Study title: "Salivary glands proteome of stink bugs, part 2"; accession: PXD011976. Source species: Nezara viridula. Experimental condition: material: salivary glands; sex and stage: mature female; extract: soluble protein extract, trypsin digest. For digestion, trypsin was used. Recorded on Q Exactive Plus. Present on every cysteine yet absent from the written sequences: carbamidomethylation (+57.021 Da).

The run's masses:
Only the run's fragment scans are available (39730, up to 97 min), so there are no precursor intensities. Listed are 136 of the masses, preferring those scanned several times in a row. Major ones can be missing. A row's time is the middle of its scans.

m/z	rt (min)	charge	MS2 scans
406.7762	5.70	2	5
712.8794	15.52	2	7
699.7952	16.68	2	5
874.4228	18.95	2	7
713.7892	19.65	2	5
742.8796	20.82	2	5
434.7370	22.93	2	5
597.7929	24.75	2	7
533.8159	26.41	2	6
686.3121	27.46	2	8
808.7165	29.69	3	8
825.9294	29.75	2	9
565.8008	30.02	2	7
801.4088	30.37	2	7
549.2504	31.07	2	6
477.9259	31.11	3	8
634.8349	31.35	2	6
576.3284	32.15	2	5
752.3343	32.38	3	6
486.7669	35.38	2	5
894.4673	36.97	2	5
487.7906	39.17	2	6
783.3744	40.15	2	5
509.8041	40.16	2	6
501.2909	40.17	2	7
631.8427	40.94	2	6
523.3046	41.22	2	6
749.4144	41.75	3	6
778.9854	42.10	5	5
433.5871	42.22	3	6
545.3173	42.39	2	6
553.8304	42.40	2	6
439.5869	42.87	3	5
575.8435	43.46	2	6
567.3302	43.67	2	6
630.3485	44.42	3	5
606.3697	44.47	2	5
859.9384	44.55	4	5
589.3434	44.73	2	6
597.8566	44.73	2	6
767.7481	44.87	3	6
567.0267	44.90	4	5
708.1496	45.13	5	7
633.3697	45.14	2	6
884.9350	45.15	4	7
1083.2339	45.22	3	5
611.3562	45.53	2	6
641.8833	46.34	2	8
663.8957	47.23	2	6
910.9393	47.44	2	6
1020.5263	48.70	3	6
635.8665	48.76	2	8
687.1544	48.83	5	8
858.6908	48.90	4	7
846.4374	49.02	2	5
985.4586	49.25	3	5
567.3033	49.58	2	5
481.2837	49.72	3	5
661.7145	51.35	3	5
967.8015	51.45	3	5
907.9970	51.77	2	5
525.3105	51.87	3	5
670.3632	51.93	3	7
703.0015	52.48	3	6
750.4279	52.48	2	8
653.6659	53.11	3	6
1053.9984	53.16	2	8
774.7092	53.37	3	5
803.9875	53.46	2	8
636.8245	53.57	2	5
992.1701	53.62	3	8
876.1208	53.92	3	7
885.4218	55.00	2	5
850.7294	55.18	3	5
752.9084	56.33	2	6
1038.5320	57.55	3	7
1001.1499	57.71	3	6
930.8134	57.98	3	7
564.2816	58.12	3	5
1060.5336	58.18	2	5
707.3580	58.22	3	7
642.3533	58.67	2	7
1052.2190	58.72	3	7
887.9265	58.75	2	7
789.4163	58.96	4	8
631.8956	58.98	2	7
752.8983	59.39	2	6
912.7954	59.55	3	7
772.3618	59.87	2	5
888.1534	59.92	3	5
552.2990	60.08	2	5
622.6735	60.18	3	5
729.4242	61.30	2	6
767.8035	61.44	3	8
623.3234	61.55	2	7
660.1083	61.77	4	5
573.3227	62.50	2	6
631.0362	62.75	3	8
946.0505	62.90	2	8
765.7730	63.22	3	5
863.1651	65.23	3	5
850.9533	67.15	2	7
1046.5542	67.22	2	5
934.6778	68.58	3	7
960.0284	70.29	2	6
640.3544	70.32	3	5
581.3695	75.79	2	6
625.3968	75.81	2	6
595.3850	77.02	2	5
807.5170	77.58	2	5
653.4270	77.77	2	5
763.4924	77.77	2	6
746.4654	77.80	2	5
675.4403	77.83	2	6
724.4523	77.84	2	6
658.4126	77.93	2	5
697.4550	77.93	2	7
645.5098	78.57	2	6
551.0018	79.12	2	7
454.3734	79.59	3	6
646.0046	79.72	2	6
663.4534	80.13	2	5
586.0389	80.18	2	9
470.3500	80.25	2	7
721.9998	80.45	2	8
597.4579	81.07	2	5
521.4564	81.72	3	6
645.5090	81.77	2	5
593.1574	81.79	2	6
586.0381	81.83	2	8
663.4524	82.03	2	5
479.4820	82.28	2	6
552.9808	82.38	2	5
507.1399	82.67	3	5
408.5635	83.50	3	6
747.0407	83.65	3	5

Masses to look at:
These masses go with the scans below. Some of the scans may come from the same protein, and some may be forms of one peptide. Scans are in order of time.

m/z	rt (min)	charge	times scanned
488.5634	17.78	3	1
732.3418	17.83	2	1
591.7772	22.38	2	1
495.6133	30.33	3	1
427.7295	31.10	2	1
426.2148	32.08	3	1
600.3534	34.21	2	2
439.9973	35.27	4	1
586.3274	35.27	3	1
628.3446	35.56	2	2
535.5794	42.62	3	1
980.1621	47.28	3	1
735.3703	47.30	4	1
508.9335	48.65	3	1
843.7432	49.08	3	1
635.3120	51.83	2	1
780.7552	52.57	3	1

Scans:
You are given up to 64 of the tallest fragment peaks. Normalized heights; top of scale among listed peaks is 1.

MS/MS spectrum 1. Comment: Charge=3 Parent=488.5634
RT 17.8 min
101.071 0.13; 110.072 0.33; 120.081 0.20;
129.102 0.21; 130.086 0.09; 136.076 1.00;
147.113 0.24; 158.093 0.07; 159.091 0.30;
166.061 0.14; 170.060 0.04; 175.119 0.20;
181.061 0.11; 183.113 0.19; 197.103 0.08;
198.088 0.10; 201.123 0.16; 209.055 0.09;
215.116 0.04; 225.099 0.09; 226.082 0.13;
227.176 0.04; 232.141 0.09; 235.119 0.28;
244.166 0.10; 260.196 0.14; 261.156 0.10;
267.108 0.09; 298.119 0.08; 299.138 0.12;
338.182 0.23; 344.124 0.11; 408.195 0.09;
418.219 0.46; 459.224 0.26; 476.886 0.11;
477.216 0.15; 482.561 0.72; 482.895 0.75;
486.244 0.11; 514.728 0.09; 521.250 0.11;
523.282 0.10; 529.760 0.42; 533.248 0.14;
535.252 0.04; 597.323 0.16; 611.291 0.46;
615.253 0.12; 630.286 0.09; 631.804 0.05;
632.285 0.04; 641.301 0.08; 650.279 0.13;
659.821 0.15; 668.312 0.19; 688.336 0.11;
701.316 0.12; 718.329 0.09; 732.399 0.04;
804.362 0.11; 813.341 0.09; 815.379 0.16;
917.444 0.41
Top candidate: QNYSRPGQDWGR
Probability correct: 0.99
Source protein: Eukaryotic translation initiation factor 3 subunit C (NEZAVI_LOCUS14530, A0A9P0HSJ9)
Peak assignments:
| m/z | ion |
|---|---|
| 175.119 | y1 |
| 232.141 | y2 |
| 418.219 | y3 |
| 533.248 | y4 |
| 718.329 | y6 |
| 815.379 | y7 |
| 408.195 | y7^2+ |
| 486.244 | y8^2+ |
| 529.760 | y9^2+ |
| 611.291 | y10^2+ |
| 668.312 | y11^2+ |
| 158.093 | y1-NH3 |
| 521.250 | y9-NH3^2+ |
| 225.099 | b2-H2O |
| 226.082 | b2-NH3 |
| 632.285 | b5-NH3 |
| 514.728 | b9-H2O^2+ |
| 101.071 | a1 |
| 215.116 | a2 |
| 482.561 | p-H2O^3+ |
| 136.076 | Y immonium |
| 159.091 | W immonium |
| 482.895 | p-H2O^3+ 13C |

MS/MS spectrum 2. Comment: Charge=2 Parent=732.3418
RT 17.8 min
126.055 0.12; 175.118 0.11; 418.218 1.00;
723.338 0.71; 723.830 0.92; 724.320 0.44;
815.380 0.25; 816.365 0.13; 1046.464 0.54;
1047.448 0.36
Same neutral mass as scan 1, at another charge and at about the same time. Shared peaks include scan 1's y1, y3 and y7.
Top candidate: QNYSRPGQDWGR
Probability correct: 0.90
Source protein: Eukaryotic translation initiation factor 3 subunit C (NEZAVI_LOCUS14530, A0A9P0HSJ9)
Peak assignments:
| m/z | ion |
|---|---|
| 175.118 | y1 |
| 418.218 | y3 |
| 815.380 | y7 |
| 1046.464 | b9 |
| 723.338 | p-H2O^2+ |
| 723.830 | p-NH3^2+ |

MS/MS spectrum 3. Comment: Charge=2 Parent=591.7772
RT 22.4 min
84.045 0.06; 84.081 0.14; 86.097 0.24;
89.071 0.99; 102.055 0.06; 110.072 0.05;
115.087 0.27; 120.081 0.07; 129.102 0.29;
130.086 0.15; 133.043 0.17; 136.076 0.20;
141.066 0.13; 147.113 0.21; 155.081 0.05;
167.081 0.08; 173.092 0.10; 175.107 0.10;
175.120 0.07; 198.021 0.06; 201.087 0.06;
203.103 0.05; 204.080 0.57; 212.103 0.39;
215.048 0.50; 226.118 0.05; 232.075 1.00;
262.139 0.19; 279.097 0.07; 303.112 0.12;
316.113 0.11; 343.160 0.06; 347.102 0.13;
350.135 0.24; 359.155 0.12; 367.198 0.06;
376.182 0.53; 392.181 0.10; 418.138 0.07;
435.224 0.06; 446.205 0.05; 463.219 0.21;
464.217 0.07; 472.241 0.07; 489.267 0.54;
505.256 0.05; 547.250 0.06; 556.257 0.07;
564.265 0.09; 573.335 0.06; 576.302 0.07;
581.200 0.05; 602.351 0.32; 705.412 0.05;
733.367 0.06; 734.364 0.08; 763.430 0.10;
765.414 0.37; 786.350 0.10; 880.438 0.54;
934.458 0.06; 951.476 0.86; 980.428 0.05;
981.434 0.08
Top candidate: ACADYIINDK
Probability correct: 0.99
Source protein: Eukaryotic translation initiation factor 3 subunit C (NEZAVI_LOCUS14530, A0A9P0HSJ9)
Peak assignments:
| m/z | ion |
|---|---|
| 147.113 | y1 |
| 262.139 | y2 |
| 376.182 | y3 |
| 489.267 | y4 |
| 602.351 | y5 |
| 765.414 | y6 |
| 880.438 | y7 |
| 951.476 | y8 |
| 556.257 | y9^2+ |
| 232.075 | b2 |
| 303.112 | b3 |
| 418.138 | b4 |
| 581.200 | b5 |
| 129.102 | y1-H2O |
| 130.086 | y1-NH3 |
| 359.155 | y3-NH3 |
| 472.241 | y4-NH3 |
| 934.458 | y8-NH3 |
| 547.250 | y9-H2O^2+ |
| 204.080 | a2 |
| 279.097 | int DY |
| 343.160 | int IND |
| 347.102 | int CAD |
| 350.135 | int ADY |
| 392.181 | int DYI |
| 463.219 | int ADYI |
| 84.081 | K-NH3 immonium |
| 86.097 | L/I immonium |
| 133.043 | C(cam) immonium |
| 136.076 | Y immonium |

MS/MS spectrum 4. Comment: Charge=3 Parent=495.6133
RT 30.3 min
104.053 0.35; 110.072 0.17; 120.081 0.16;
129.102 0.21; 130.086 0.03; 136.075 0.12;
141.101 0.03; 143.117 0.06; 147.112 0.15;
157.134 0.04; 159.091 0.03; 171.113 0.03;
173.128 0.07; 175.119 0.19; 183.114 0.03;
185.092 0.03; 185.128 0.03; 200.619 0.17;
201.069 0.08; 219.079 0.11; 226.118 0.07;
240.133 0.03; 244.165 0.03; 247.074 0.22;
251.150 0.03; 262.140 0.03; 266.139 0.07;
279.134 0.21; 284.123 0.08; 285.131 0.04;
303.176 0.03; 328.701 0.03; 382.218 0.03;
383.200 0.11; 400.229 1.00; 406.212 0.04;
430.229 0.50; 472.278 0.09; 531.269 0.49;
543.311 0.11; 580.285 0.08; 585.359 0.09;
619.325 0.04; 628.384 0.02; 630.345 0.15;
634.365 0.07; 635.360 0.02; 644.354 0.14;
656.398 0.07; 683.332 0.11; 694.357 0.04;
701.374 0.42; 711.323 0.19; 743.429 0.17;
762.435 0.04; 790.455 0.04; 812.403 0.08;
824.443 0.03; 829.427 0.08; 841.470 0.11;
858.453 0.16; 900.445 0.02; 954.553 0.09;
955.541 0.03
Top candidate: TKELLAQGLMPQR
Probability correct: 0.98
Source protein: Eukaryotic translation initiation factor 3 subunit C (NEZAVI_LOCUS14530, A0A9P0HSJ9)
Peak assignments:
| m/z | ion |
|---|---|
| 175.119 | y1 |
| 303.176 | y2 |
| 400.229 | y3 |
| 200.619 | y3^2+ |
| 531.269 | y4 |
| 266.139 | y4^2+ |
| 644.354 | y5 |
| 701.374 | y6 |
| 829.427 | y7 |
| 472.278 | b4 |
| 585.359 | b5 |
| 656.398 | b6 |
| 328.701 | b6^2+ |
| 841.470 | b8 |
| 954.553 | b9 |
| 543.311 | b10^2+ |
| 382.218 | y3-H2O |
| 383.200 | y3-NH3 |
| 812.403 | y7-NH3 |
| 824.443 | b8-NH3 |
| 143.117 | int GL-CO |
| 157.134 | int LA-CO |
| 171.113 | int GL |
| 185.128 | int LA |
| 226.118 | int PQ |
| 104.053 | M immonium |

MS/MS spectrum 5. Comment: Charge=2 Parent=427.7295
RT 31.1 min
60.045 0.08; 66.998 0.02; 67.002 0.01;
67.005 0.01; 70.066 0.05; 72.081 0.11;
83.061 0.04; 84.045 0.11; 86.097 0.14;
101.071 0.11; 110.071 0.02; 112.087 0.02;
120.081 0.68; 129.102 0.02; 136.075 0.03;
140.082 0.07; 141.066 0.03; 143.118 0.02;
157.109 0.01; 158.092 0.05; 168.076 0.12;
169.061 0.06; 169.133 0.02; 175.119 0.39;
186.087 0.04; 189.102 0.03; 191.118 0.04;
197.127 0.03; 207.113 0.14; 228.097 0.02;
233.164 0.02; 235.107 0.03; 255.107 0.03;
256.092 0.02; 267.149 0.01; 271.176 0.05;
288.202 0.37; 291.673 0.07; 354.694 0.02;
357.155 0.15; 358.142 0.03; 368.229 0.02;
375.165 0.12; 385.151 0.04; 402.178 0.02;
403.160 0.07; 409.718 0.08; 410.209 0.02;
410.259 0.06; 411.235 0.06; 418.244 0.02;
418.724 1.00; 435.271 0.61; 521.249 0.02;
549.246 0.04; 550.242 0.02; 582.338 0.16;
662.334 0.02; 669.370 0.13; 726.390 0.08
Top candidate: QGSFFLR
Probability correct: 0.99
Source protein: Eukaryotic translation initiation factor 3 subunit C (NEZAVI_LOCUS14530, A0A9P0HSJ9)
Peak assignments:
| m/z | ion |
|---|---|
| 175.119 | y1 |
| 288.202 | y2 |
| 435.271 | y3 |
| 582.338 | y4 |
| 291.673 | y4^2+ |
| 669.370 | y5 |
| 726.390 | y6 |
| 186.087 | b2 |
| 157.109 | y1-H2O |
| 271.176 | y2-NH3 |
| 418.244 | y3-NH3 |
| 354.694 | y6-H2O^2+ |
| 168.076 | b2-H2O |
| 169.061 | b2-NH3 |
| 255.107 | b3-H2O |
| 256.092 | b3-NH3 |
| 402.178 | b4-H2O |
| 403.160 | b4-NH3 |
| 549.246 | b5-H2O |
| 662.334 | b6-H2O |
| 101.071 | a1 |
| 158.092 | a2 |
| 418.724 | p-H2O^2+ |
| 207.113 | int SF-CO |
| 235.107 | int SF |
| 60.045 | S immonium |
| 84.045 | Q-NH3 immonium |
| 86.097 | L/I immonium |
| 112.087 | R-NH3 immonium |
| 120.081 | F immonium |

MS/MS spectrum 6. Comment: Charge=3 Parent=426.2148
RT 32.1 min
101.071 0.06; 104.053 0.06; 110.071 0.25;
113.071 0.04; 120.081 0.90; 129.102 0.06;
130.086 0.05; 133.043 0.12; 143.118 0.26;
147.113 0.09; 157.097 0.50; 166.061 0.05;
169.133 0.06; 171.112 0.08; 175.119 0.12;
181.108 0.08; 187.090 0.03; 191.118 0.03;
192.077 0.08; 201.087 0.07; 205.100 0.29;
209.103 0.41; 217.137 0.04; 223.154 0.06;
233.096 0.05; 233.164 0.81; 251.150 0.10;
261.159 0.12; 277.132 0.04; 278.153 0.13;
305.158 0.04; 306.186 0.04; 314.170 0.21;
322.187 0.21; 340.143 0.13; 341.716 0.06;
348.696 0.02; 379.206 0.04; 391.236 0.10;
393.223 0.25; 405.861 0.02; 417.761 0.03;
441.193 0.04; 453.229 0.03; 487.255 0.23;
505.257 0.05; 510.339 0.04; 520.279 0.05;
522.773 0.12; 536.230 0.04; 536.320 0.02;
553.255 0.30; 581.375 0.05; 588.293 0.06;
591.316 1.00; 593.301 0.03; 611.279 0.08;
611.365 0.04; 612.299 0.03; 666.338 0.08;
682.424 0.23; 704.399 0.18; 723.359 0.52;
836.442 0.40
Top candidate: TMAHLGLCAFR
Probability correct: 0.99
Source protein: Eukaryotic translation initiation factor 3 subunit C (NEZAVI_LOCUS14530, A0A9P0HSJ9)
Peak assignments:
| m/z | ion |
|---|---|
| 175.119 | y1 |
| 322.187 | y2 |
| 393.223 | y3 |
| 553.255 | y4 |
| 277.132 | y4^2+ |
| 666.338 | y5 |
| 723.359 | y6 |
| 836.442 | y7 |
| 487.255 | y8^2+ |
| 522.773 | y9^2+ |
| 588.293 | y10^2+ |
| 233.096 | b2 |
| 441.193 | b4 |
| 305.158 | y2-NH3 |
| 536.230 | y4-NH3 |
| 205.100 | a2 |
| 143.118 | int LG-CO |
| 171.112 | int LG |
| 181.108 | int AH-CO |
| 209.103 | int AH |
| 223.154 | int HL-CO |
| 251.150 | int HL |
| 340.143 | int MAH |
| 379.206 | int AHLG |
| 453.229 | int MAHL |
| 104.053 | M immonium |
| 110.071 | H immonium |
| 120.081 | F immonium |
| 133.043 | C(cam) immonium |

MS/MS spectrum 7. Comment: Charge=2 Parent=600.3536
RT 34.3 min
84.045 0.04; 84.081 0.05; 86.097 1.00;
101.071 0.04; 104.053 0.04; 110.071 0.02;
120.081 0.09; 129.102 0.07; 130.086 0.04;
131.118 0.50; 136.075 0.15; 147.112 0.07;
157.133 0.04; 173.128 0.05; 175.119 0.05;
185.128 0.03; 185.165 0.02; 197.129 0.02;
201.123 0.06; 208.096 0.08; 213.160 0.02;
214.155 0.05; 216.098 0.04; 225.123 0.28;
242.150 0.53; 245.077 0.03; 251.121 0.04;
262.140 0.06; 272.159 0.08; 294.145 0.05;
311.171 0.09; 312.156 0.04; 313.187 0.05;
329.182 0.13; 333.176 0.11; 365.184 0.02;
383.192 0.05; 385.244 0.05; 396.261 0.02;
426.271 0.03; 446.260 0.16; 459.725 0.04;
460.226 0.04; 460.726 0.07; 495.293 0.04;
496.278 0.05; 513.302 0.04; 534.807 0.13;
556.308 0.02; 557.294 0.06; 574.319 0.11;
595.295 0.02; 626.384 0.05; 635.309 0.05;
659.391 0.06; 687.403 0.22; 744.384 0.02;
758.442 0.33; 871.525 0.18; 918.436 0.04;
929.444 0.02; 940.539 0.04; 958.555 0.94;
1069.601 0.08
Top candidate: LQSLALQLADK
Probability correct: 0.99
Source protein: Eukaryotic translation initiation factor 3 subunit C (NEZAVI_LOCUS14530, A0A9P0HSJ9)
Peak assignments:
| m/z | ion |
|---|---|
| 147.112 | y1 |
| 262.140 | y2 |
| 333.176 | y3 |
| 446.260 | y4 |
| 574.319 | y5 |
| 687.403 | y6 |
| 758.442 | y7 |
| 871.525 | y8 |
| 958.555 | y9 |
| 242.150 | b2 |
| 329.182 | b3 |
| 513.302 | b5 |
| 626.384 | b6 |
| 129.102 | y1-H2O |
| 130.086 | y1-NH3 |
| 556.308 | y5-H2O |
| 557.294 | y5-NH3 |
| 940.539 | y9-H2O |
| 534.807 | y10-H2O^2+ |
| 225.123 | b2-NH3 |
| 311.171 | b3-H2O |
| 312.156 | b3-NH3 |
| 495.293 | b5-H2O |
| 496.278 | b5-NH3 |
| 214.155 | a2 |
| 157.133 | int LA-CO |
| 173.128 | int SL-CO |
| 185.128 | int LA |
| 201.123 | int SL |
| 216.098 | int QS |
| 272.159 | int SLA |
| 313.187 | int ALQ |
| 385.244 | int SLAL |
| 426.271 | int LALQ |
| 84.045 | Q-NH3 immonium |
| 84.081 | K-NH3 immonium |
| 86.097 | L/I immonium |
| 101.071 | Q immonium |

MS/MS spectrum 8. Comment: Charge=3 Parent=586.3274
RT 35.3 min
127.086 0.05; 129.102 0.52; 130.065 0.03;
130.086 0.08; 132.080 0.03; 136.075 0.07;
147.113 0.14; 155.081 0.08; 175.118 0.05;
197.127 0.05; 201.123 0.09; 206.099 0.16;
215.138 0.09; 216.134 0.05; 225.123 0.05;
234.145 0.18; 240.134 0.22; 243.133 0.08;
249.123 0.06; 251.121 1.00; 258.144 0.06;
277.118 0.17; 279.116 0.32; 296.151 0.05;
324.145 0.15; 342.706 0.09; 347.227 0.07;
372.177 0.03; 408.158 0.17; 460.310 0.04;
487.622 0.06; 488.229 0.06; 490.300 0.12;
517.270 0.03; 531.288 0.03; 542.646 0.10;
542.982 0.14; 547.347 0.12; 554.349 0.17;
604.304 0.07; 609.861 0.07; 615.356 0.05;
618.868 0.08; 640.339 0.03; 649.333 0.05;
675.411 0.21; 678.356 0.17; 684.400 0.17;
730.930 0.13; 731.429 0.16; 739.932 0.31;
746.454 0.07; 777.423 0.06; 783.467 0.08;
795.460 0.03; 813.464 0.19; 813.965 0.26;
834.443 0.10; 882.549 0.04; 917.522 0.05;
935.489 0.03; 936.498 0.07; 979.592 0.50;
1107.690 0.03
Top candidate: MFELEKPVVHSIISK
Probability correct: 0.99
Source protein: Eukaryotic translation initiation factor 3 subunit C (NEZAVI_LOCUS14530, A0A9P0HSJ9)
Peak assignments:
| m/z | ion |
|---|---|
| 147.113 | y1 |
| 234.145 | y2 |
| 347.227 | y3 |
| 460.310 | y4 |
| 547.347 | y5 |
| 684.400 | y6 |
| 342.706 | y6^2+ |
| 783.467 | y7 |
| 882.549 | y8 |
| 979.592 | y9 |
| 490.300 | y9^2+ |
| 1107.690 | y10 |
| 554.349 | y10^2+ |
| 618.868 | y11^2+ |
| 675.411 | y12^2+ |
| 739.932 | y13^2+ |
| 813.464 | y14^2+ |
| 542.646 | y14^3+ |
| 279.116 | b2 |
| 408.158 | b3 |
| 649.333 | b11^2+ |
| 129.102 | y1-H2O |
| 130.086 | y1-NH3 |
| 216.134 | y2-H2O |
| 609.861 | y11-H2O^2+ |
| 730.930 | y13-H2O^2+ |
| 251.121 | a2 |
| 197.127 | int PV |
| 201.123 | int SI |
| 215.138 | int EL-CO |
| 225.123 | int EL-H2O |
| 240.134 | int EK-H2O |
| 243.133 | int EL |
| 249.123 | int FE-CO |
| 258.144 | int EK |
| 277.118 | int FE |
| 372.177 | int ELE |
| 542.982 | y14^3+ 13C |
| 731.429 | y13-H2O^2+ 13C |
| 813.965 | y14^2+ 13C |

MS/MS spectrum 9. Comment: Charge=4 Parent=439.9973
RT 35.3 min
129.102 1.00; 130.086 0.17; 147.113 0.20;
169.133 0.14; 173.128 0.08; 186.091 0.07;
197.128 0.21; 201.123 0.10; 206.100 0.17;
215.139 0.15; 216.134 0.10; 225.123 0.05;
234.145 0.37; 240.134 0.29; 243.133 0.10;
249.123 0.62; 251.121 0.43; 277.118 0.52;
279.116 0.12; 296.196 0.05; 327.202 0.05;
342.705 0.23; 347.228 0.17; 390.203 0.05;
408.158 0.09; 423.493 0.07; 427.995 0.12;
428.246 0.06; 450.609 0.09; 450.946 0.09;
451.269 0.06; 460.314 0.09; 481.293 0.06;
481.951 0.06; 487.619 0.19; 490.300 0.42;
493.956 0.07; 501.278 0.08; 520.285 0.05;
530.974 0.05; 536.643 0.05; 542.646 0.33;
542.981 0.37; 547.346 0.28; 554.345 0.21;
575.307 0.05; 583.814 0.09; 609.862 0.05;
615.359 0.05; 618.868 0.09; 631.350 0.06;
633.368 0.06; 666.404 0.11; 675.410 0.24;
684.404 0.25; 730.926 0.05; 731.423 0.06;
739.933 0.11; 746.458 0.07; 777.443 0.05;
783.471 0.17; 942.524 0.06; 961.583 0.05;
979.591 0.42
The same neutral mass as scan 8, in a different charge state and at about the same time. Shared peaks include that scan's y7, y9, y9^2+, y10^2+, y11^2+, y12^2+, y13^2+ and y14^3+.
Top candidate: MFELEKPVVHSIISK
Probability correct: 0.99
Source protein: Eukaryotic translation initiation factor 3 subunit C (NEZAVI_LOCUS14530, A0A9P0HSJ9)
Peak assignments:
| m/z | ion |
|---|---|
| 147.113 | y1 |
| 234.145 | y2 |
| 347.228 | y3 |
| 460.314 | y4 |
| 547.346 | y5 |
| 684.404 | y6 |
| 342.705 | y6^2+ |
| 783.471 | y7 |
| 979.591 | y9 |
| 490.300 | y9^2+ |
| 327.202 | y9^3+ |
| 554.345 | y10^2+ |
| 618.868 | y11^2+ |
| 675.410 | y12^2+ |
| 450.609 | y12^3+ |
| 739.933 | y13^2+ |
| 542.646 | y14^3+ |
| 279.116 | b2 |
| 408.158 | b3 |
| 129.102 | y1-H2O |
| 130.086 | y1-NH3 |
| 216.134 | y2-H2O |
| 961.583 | y9-H2O |
| 481.293 | y9-H2O^2+ |
| 609.862 | y11-H2O^2+ |
| 730.926 | y13-H2O^2+ |
| 731.423 | y13-NH3^2+ |
| 251.121 | a2 |
| 169.133 | int PV-CO |
| 173.128 | int SI-CO |
| 197.128 | int PV |
| 201.123 | int SI |
| 215.139 | int EL-CO |
| 225.123 | int EL-H2O |
| 243.133 | int EL |
| 249.123 | int FE-CO |
| 277.118 | int FE |
| 296.196 | int PVV |
| 390.203 | int FEL |
| 451.269 | int HSII |
| 520.285 | int PVVHS |
| 633.368 | int PVVHSI |
| 450.946 | y12^3+ 13C |
| 542.981 | y14^3+ 13C |

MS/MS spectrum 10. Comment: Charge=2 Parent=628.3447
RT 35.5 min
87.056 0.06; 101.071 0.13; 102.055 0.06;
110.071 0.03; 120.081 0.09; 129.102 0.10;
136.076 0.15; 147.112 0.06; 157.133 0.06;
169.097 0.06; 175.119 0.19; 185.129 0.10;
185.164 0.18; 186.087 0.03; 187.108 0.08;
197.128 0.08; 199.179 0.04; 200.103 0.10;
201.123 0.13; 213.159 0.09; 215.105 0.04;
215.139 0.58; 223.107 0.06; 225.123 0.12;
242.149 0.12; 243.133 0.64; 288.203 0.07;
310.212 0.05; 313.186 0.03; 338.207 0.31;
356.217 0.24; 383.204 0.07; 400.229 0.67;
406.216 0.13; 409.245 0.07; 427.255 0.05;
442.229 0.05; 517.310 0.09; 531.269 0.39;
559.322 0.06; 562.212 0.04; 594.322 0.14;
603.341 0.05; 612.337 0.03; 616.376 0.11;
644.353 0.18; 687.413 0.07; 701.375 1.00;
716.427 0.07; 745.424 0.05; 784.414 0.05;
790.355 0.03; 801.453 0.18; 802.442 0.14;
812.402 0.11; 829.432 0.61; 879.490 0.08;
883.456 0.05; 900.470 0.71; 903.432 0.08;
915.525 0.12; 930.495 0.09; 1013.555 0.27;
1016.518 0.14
Against scan 4, this peptide measures about 229.14 Da lighter. Recurring here: scan 4's y1, y3, y4, y5, y6 and y7. Moved by the same mass: scan 4's b4 to 243.133 (b2 here), b5 to 356.217 (b3 here), b6 to 427.255 (b4 here), b8 to 612.337 (b6 here).
Top candidate: ELLAQGLMPQR
Probability correct: 0.99
Source protein: Eukaryotic translation initiation factor 3 subunit C (NEZAVI_LOCUS14530, A0A9P0HSJ9)
Peak assignments:
| m/z | ion |
|---|---|
| 175.119 | y1 |
| 400.229 | y3 |
| 531.269 | y4 |
| 644.353 | y5 |
| 701.375 | y6 |
| 829.432 | y7 |
| 900.470 | y8 |
| 1013.555 | y9 |
| 243.133 | b2 |
| 356.217 | b3 |
| 427.255 | b4 |
| 612.337 | b6 |
| 383.204 | y3-NH3 |
| 812.402 | y7-NH3 |
| 442.229 | y8-NH3^2+ |
| 225.123 | b2-H2O |
| 338.207 | b3-H2O |
| 409.245 | b4-H2O |
| 594.322 | b6-H2O |
| 102.055 | a1 |
| 215.139 | a2 |
| 157.133 | int LA-CO |
| 185.129 | int LA |
| 186.087 | int QG |
| 200.103 | int AQ |
| 313.186 | int LAQ |
| 101.071 | Q immonium |
Probably co-isolated: VDLENAVQTLR (2+, m/z 629.34): y2 288.203, y4 517.310, y5 616.376, y6 687.413, y7 801.453, y8 930.495

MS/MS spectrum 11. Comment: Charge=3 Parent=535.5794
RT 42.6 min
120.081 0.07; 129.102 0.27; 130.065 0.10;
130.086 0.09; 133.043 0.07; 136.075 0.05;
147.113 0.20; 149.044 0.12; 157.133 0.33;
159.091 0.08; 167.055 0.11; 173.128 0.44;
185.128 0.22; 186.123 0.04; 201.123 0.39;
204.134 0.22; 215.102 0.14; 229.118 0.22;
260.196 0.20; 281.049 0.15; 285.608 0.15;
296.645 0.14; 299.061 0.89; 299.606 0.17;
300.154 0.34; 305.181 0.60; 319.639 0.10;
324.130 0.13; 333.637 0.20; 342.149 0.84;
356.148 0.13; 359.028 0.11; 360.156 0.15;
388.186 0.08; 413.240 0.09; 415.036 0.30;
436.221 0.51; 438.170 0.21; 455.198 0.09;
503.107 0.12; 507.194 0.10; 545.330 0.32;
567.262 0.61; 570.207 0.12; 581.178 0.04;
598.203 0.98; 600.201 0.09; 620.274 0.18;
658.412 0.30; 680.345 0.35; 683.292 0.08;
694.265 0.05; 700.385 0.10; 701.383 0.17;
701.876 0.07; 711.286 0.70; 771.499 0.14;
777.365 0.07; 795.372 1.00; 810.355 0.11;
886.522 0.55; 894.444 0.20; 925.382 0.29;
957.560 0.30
Top candidate: DAHNCLVDLMMTGK
Probability correct: 0.99
Source protein: Eukaryotic translation initiation factor 3 subunit C (NEZAVI_LOCUS14530, A0A9P0HSJ9)
Peak assignments:
| m/z | ion |
|---|---|
| 147.113 | y1 |
| 204.134 | y2 |
| 305.181 | y3 |
| 436.221 | y4 |
| 567.262 | y5 |
| 680.345 | y6 |
| 795.372 | y7 |
| 894.444 | y8 |
| 324.130 | b3 |
| 438.170 | b4 |
| 598.203 | b5 |
| 299.606 | b5^2+ |
| 711.286 | b6 |
| 356.148 | b6^2+ |
| 810.355 | b7 |
| 925.382 | b8 |
| 129.102 | y1-H2O |
| 130.086 | y1-NH3 |
| 186.123 | y2-H2O |
| 777.365 | y7-H2O |
| 581.178 | b5-NH3 |
| 694.265 | b6-NH3 |
| 570.207 | a5 |
| 683.292 | a6 |
| 201.123 | int DL-CO |
| 215.102 | int VD |
| 229.118 | int DL |
| 360.156 | int DLM |
| 133.043 | C(cam) immonium |

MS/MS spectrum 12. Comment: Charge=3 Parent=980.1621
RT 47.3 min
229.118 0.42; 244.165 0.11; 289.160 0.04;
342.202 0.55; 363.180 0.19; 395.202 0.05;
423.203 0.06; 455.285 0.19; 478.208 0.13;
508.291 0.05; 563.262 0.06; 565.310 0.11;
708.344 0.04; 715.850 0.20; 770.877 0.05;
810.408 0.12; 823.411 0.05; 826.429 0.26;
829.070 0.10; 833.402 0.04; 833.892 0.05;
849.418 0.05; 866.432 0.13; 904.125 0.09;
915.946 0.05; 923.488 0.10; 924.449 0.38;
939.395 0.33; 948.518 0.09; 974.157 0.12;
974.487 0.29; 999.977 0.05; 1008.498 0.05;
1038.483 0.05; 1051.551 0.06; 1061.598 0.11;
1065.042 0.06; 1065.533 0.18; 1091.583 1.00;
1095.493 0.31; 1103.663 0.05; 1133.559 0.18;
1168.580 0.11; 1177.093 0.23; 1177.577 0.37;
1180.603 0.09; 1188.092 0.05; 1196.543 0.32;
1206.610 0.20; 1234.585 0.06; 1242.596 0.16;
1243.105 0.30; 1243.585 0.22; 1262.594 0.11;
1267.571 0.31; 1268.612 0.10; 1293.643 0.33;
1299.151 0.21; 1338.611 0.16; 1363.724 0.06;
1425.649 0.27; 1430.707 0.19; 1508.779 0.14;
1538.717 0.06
Top candidate: DLILMSHLQESIQHSDPSTQILYNR
Probability correct: 0.99
Source protein: Eukaryotic translation initiation factor 3 subunit C (NEZAVI_LOCUS14530, A0A9P0HSJ9)
Peak assignments:
| m/z | ion |
|---|---|
| 289.160 | y2 |
| 565.310 | y4 |
| 1091.583 | y9 |
| 1206.610 | y10 |
| 1293.643 | y11 |
| 1430.707 | y12 |
| 715.850 | y12^2+ |
| 1008.498 | y17^2+ |
| 1065.042 | y18^2+ |
| 1133.559 | y19^2+ |
| 1177.093 | y20^2+ |
| 1242.596 | y21^2+ |
| 1299.151 | y22^2+ |
| 866.432 | y22^3+ |
| 904.125 | y23^3+ |
| 229.118 | b2 |
| 342.202 | b3 |
| 455.285 | b4 |
| 810.408 | b7 |
| 923.488 | b8 |
| 1051.551 | b9 |
| 1180.603 | b10 |
| 1508.779 | b13 |
| 823.411 | b14^2+ |
| 924.449 | b16^2+ |
| 770.877 | y13-H2O^2+ |
| 999.977 | y17-NH3^2+ |
| 1168.580 | y20-NH3^2+ |
| 915.946 | b16-NH3^2+ |
| 974.157 | p-H2O^3+ |
| 974.487 | p-NH3^3+ |
| 1243.105 | y21^2+ 13C |

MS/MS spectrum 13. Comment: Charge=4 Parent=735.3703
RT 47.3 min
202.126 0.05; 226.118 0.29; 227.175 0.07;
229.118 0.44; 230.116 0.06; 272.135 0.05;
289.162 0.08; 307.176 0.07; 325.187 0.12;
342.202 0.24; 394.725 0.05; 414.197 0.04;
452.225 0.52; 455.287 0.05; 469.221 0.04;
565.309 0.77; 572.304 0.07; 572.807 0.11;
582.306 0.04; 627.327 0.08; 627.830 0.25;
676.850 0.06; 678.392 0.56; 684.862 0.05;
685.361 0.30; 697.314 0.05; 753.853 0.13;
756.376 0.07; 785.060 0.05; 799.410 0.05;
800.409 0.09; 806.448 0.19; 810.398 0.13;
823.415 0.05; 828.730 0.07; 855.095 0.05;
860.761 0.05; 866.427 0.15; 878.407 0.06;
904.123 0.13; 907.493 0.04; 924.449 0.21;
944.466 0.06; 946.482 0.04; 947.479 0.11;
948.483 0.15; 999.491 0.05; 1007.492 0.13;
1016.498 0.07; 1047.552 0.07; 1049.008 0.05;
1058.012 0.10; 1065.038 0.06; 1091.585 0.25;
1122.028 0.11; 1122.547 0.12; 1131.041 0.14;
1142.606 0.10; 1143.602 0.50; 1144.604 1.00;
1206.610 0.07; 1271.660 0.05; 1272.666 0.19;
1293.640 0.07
The same neutral mass as scan 12, in a different charge state and at about the same time. The peaks in common include that scan's y2, y4, y9, y10, y11, y18^2+, y22^3+ and y23^3+.
Top candidate: DLILMSHLQESIQHSDPSTQILYNR
Probability correct: 0.99
Source protein: Eukaryotic translation initiation factor 3 subunit C (NEZAVI_LOCUS14530, A0A9P0HSJ9)
Peak assignments:
| m/z | ion |
|---|---|
| 289.162 | y2 |
| 452.225 | y3 |
| 565.309 | y4 |
| 678.392 | y5 |
| 806.448 | y6 |
| 907.493 | y7 |
| 1091.585 | y9 |
| 1206.610 | y10 |
| 1293.640 | y11 |
| 944.466 | y16^2+ |
| 1065.038 | y18^2+ |
| 785.060 | y20^3+ |
| 828.730 | y21^3+ |
| 866.427 | y22^3+ |
| 904.123 | y23^3+ |
| 229.118 | b2 |
| 342.202 | b3 |
| 455.287 | b4 |
| 823.415 | b14^2+ |
| 924.449 | b16^2+ |
| 1016.498 | b18^2+ |
| 1131.041 | b20^2+ |
| 272.135 | y2-NH3 |
| 999.491 | y17-H2O^2+ |
| 1007.492 | b18-H2O^2+ |
| 1058.012 | b19-H2O^2+ |
| 1122.028 | b20-H2O^2+ |
| 1122.547 | b20-NH3^2+ |
| 227.175 | int LI |
| 414.197 | int PSTQ |
| 469.221 | int LMSH |

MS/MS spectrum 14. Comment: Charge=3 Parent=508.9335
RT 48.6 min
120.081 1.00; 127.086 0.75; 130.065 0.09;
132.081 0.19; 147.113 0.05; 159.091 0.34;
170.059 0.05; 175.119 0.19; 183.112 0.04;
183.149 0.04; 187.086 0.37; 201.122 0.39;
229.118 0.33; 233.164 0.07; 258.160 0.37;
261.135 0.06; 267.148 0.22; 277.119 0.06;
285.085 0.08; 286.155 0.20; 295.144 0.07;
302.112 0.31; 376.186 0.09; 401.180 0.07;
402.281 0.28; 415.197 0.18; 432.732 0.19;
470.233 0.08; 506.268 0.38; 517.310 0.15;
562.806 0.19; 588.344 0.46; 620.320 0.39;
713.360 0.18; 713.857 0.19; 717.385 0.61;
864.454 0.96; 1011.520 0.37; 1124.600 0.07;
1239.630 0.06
Top candidate: VWDLFFEADKVR
Probability correct: 0.99
Source protein: Eukaryotic translation initiation factor 3 subunit C (NEZAVI_LOCUS14530, A0A9P0HSJ9)
Peak assignments:
| m/z | ion |
|---|---|
| 175.119 | y1 |
| 402.281 | y3 |
| 517.310 | y4 |
| 588.344 | y5 |
| 717.385 | y6 |
| 864.454 | y7 |
| 432.732 | y7^2+ |
| 1011.520 | y8 |
| 506.268 | y8^2+ |
| 1124.600 | y9 |
| 562.806 | y9^2+ |
| 1239.630 | y10 |
| 620.320 | y10^2+ |
| 713.360 | y11^2+ |
| 286.155 | b2 |
| 401.180 | b3 |
| 258.160 | a2 |
| 201.122 | int DL-CO |
| 229.118 | int DL |
| 267.148 | int FF-CO |
| 277.119 | int FE |
| 295.144 | int FF |
| 302.112 | int WD |
| 376.186 | int DLF |
| 415.197 | int WDL |
| 120.081 | F immonium |
| 159.091 | W immonium |
| 713.857 | y11^2+ 13C |

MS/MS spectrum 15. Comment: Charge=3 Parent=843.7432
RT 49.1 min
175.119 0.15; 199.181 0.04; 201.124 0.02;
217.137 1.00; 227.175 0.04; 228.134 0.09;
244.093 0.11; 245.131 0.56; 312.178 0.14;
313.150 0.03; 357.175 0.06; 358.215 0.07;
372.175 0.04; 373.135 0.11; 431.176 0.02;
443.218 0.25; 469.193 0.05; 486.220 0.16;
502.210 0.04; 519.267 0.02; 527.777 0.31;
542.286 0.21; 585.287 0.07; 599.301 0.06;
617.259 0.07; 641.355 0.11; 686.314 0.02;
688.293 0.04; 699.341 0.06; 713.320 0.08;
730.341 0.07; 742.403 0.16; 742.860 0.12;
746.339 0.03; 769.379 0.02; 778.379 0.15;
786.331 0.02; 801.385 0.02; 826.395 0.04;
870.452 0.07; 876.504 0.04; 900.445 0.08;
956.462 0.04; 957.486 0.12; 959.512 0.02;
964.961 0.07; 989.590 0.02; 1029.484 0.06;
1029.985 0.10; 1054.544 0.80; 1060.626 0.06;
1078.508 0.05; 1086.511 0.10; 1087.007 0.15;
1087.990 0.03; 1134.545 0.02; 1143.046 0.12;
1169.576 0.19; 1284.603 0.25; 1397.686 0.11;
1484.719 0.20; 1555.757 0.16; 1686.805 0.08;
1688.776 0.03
Top candidate: MIINEELMASLDDPSQTVVMHR
Probability correct: 0.99
Source protein: Eukaryotic translation initiation factor 3 subunit C (NEZAVI_LOCUS14530, A0A9P0HSJ9)
Peak assignments:
| m/z | ion |
|---|---|
| 175.119 | y1 |
| 312.178 | y2 |
| 443.218 | y3 |
| 542.286 | y4 |
| 641.355 | y5 |
| 742.403 | y6 |
| 870.452 | y7 |
| 957.486 | y8 |
| 1054.544 | y9 |
| 527.777 | y9^2+ |
| 1169.576 | y10 |
| 585.287 | y10^2+ |
| 1284.603 | y11 |
| 1397.686 | y12 |
| 699.341 | y12^2+ |
| 1484.719 | y13 |
| 742.860 | y13^2+ |
| 1555.757 | y14 |
| 778.379 | y14^2+ |
| 1686.805 | y15 |
| 900.445 | y16^2+ |
| 964.961 | y17^2+ |
| 1029.484 | y18^2+ |
| 1086.511 | y19^2+ |
| 1143.046 | y20^2+ |
| 245.131 | b2 |
| 358.215 | b3 |
| 730.341 | b6 |
| 519.267 | y9-NH3^2+ |
| 769.379 | y14-H2O^2+ |
| 1134.545 | y20-NH3^2+ |
| 713.320 | b6-NH3 |
| 826.395 | b7-NH3 |
| 956.462 | b8-H2O |
| 217.137 | a2 |
| 199.181 | int II-CO |
| 201.124 | int SL |
| 227.175 | int II |
| 228.134 | int IN |
| 244.093 | int NE |
| 313.150 | int PSQ |
| 357.175 | int INE |
| 372.175 | int EEL |
| 373.135 | int NEE |
| 431.176 | int SLDD |
| 486.220 | int INEE |
| 1029.985 | y18^2+ 13C |
| 1087.007 | y19^2+ 13C |

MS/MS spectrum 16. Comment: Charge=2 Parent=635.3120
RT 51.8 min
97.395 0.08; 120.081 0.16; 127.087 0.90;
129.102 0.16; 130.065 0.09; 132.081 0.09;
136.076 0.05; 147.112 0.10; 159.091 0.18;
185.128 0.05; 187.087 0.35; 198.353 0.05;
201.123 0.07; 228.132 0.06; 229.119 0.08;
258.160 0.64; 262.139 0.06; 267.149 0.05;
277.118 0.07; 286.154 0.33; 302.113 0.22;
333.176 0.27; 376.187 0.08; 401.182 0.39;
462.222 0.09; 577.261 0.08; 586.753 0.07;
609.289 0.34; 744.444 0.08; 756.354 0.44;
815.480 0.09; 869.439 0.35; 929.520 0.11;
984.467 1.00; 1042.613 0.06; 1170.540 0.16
Compared with scan 14, the neutral mass is about 255.17 Da lighter. The peaks in common include that scan's b2 and b3. Moved by the same mass: that scan's y3 to 147.112 (y1 here), y4 to 262.139 (y2 here), y5 to 333.176 (y3 here), y6 to 462.222 (y4 here), y7 to 609.289 (y5 here).
Top candidate: VWDLFFEADK
Probability correct: 0.99
Source protein: Eukaryotic translation initiation factor 3 subunit C (NEZAVI_LOCUS14530, A0A9P0HSJ9)
Peak assignments:
| m/z | ion |
|---|---|
| 147.112 | y1 |
| 262.139 | y2 |
| 333.176 | y3 |
| 462.222 | y4 |
| 609.289 | y5 |
| 756.354 | y6 |
| 869.439 | y7 |
| 984.467 | y8 |
| 1170.540 | y9 |
| 286.154 | b2 |
| 401.182 | b3 |
| 129.102 | y1-H2O |
| 577.261 | y9-NH3^2+ |
| 258.160 | a2 |
| 201.123 | int DL-CO |
| 229.119 | int DL |
| 277.118 | int FE |
| 302.113 | int WD |
| 376.187 | int DLF |
| 120.081 | F immonium |
| 159.091 | W immonium |

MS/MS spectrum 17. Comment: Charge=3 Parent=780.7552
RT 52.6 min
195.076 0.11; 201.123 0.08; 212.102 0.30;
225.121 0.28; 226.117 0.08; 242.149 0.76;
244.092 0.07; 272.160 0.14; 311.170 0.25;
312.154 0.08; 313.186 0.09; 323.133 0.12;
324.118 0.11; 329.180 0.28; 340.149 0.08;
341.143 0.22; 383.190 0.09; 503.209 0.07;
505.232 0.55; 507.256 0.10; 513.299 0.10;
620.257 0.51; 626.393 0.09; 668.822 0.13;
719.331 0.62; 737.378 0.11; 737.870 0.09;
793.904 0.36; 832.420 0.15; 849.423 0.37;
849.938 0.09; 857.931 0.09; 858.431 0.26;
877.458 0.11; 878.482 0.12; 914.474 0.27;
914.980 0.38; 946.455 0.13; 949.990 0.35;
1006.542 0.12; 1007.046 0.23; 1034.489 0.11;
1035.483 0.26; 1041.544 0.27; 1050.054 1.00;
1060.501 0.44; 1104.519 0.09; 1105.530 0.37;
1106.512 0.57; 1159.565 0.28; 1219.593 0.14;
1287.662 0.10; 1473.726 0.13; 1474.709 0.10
Against scan 7, the neutral mass is about 1140.55 Da heavier. The peaks in common include that scan's b2, b3, b5 and b6. Shifted by that mass: scan 7's y1 to 1287.662 (y11 here), y3 to 1473.726 (y13 here).
Top candidate: LQSLALQLADKVNNLVDSNER
Probability correct: 0.99
Source protein: Eukaryotic translation initiation factor 3 subunit C (NEZAVI_LOCUS14530, A0A9P0HSJ9)
Peak assignments:
| m/z | ion |
|---|---|
| 505.232 | y4 |
| 620.257 | y5 |
| 719.331 | y6 |
| 832.420 | y7 |
| 946.455 | y8 |
| 1060.501 | y9 |
| 1159.565 | y10 |
| 1287.662 | y11 |
| 1473.726 | y13 |
| 737.378 | y13^2+ |
| 793.904 | y14^2+ |
| 857.931 | y15^2+ |
| 914.474 | y16^2+ |
| 949.990 | y17^2+ |
| 1006.542 | y18^2+ |
| 1050.054 | y19^2+ |
| 242.149 | b2 |
| 329.180 | b3 |
| 513.299 | b5 |
| 626.393 | b6 |
| 849.423 | y15-NH3^2+ |
| 1041.544 | y19-NH3^2+ |
| 225.121 | b2-NH3 |
| 311.170 | b3-H2O |
| 312.154 | b3-NH3 |
| 201.123 | int SL |
| 244.092 | int NE |
| 272.160 | int SLA |
| 313.186 | int ALQ |
| 914.980 | y16^2+ 13C |
| 1007.046 | y18^2+ 13C |

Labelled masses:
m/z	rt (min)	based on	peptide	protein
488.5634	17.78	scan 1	QNYSRPGQDWGR	Eukaryotic translation initiation factor 3 subunit C (A0A9P0HSJ9)
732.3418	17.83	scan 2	QNYSRPGQDWGR	Eukaryotic translation initiation factor 3 subunit C (A0A9P0HSJ9)
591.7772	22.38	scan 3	ACADYIINDK	Eukaryotic translation initiation factor 3 subunit C (A0A9P0HSJ9)
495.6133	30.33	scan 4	TKELLAQGLMPQR	Eukaryotic translation initiation factor 3 subunit C (A0A9P0HSJ9)
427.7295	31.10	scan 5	QGSFFLR	Eukaryotic translation initiation factor 3 subunit C (A0A9P0HSJ9)
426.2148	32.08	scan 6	TMAHLGLCAFR	Eukaryotic translation initiation factor 3 subunit C (A0A9P0HSJ9)
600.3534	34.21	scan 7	LQSLALQLADK	Eukaryotic translation initiation factor 3 subunit C (A0A9P0HSJ9)
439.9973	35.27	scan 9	MFELEKPVVHSIISK	Eukaryotic translation initiation factor 3 subunit C (A0A9P0HSJ9)
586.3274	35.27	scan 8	MFELEKPVVHSIISK	Eukaryotic translation initiation factor 3 subunit C (A0A9P0HSJ9)
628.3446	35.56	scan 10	ELLAQGLMPQR	Eukaryotic translation initiation factor 3 subunit C (A0A9P0HSJ9)
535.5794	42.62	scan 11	DAHNCLVDLMMTGK	Eukaryotic translation initiation factor 3 subunit C (A0A9P0HSJ9)
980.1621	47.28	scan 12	DLILMSHLQESIQHSDPSTQILYNR	Eukaryotic translation initiation factor 3 subunit C (A0A9P0HSJ9)
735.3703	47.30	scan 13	DLILMSHLQESIQHSDPSTQILYNR	Eukaryotic translation initiation factor 3 subunit C (A0A9P0HSJ9)
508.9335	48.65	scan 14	VWDLFFEADKVR	Eukaryotic translation initiation factor 3 subunit C (A0A9P0HSJ9)
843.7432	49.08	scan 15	MIINEELMASLDDPSQTVVMHR	Eukaryotic translation initiation factor 3 subunit C (A0A9P0HSJ9)
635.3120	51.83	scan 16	VWDLFFEADK	Eukaryotic translation initiation factor 3 subunit C (A0A9P0HSJ9)
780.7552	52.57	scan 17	LQSLALQLADKVNNLVDSNER	Eukaryotic translation initiation factor 3 subunit C (A0A9P0HSJ9)

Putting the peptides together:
- Scans 1, 2, 3, 4, 5, 6, 7, 8, 9, 10, 11, 12, 13, 14, 15, 16 and 17: 14 peptides of Eukaryotic translation initiation factor 3 subunit C (NEZAVI_LOCUS14530, A0A9P0HSJ9). These scans cover residues 553-588, 594-620, 717-726, 731-742, 776-812, 818-838, 844-850 and 859-870 of its 881 residues.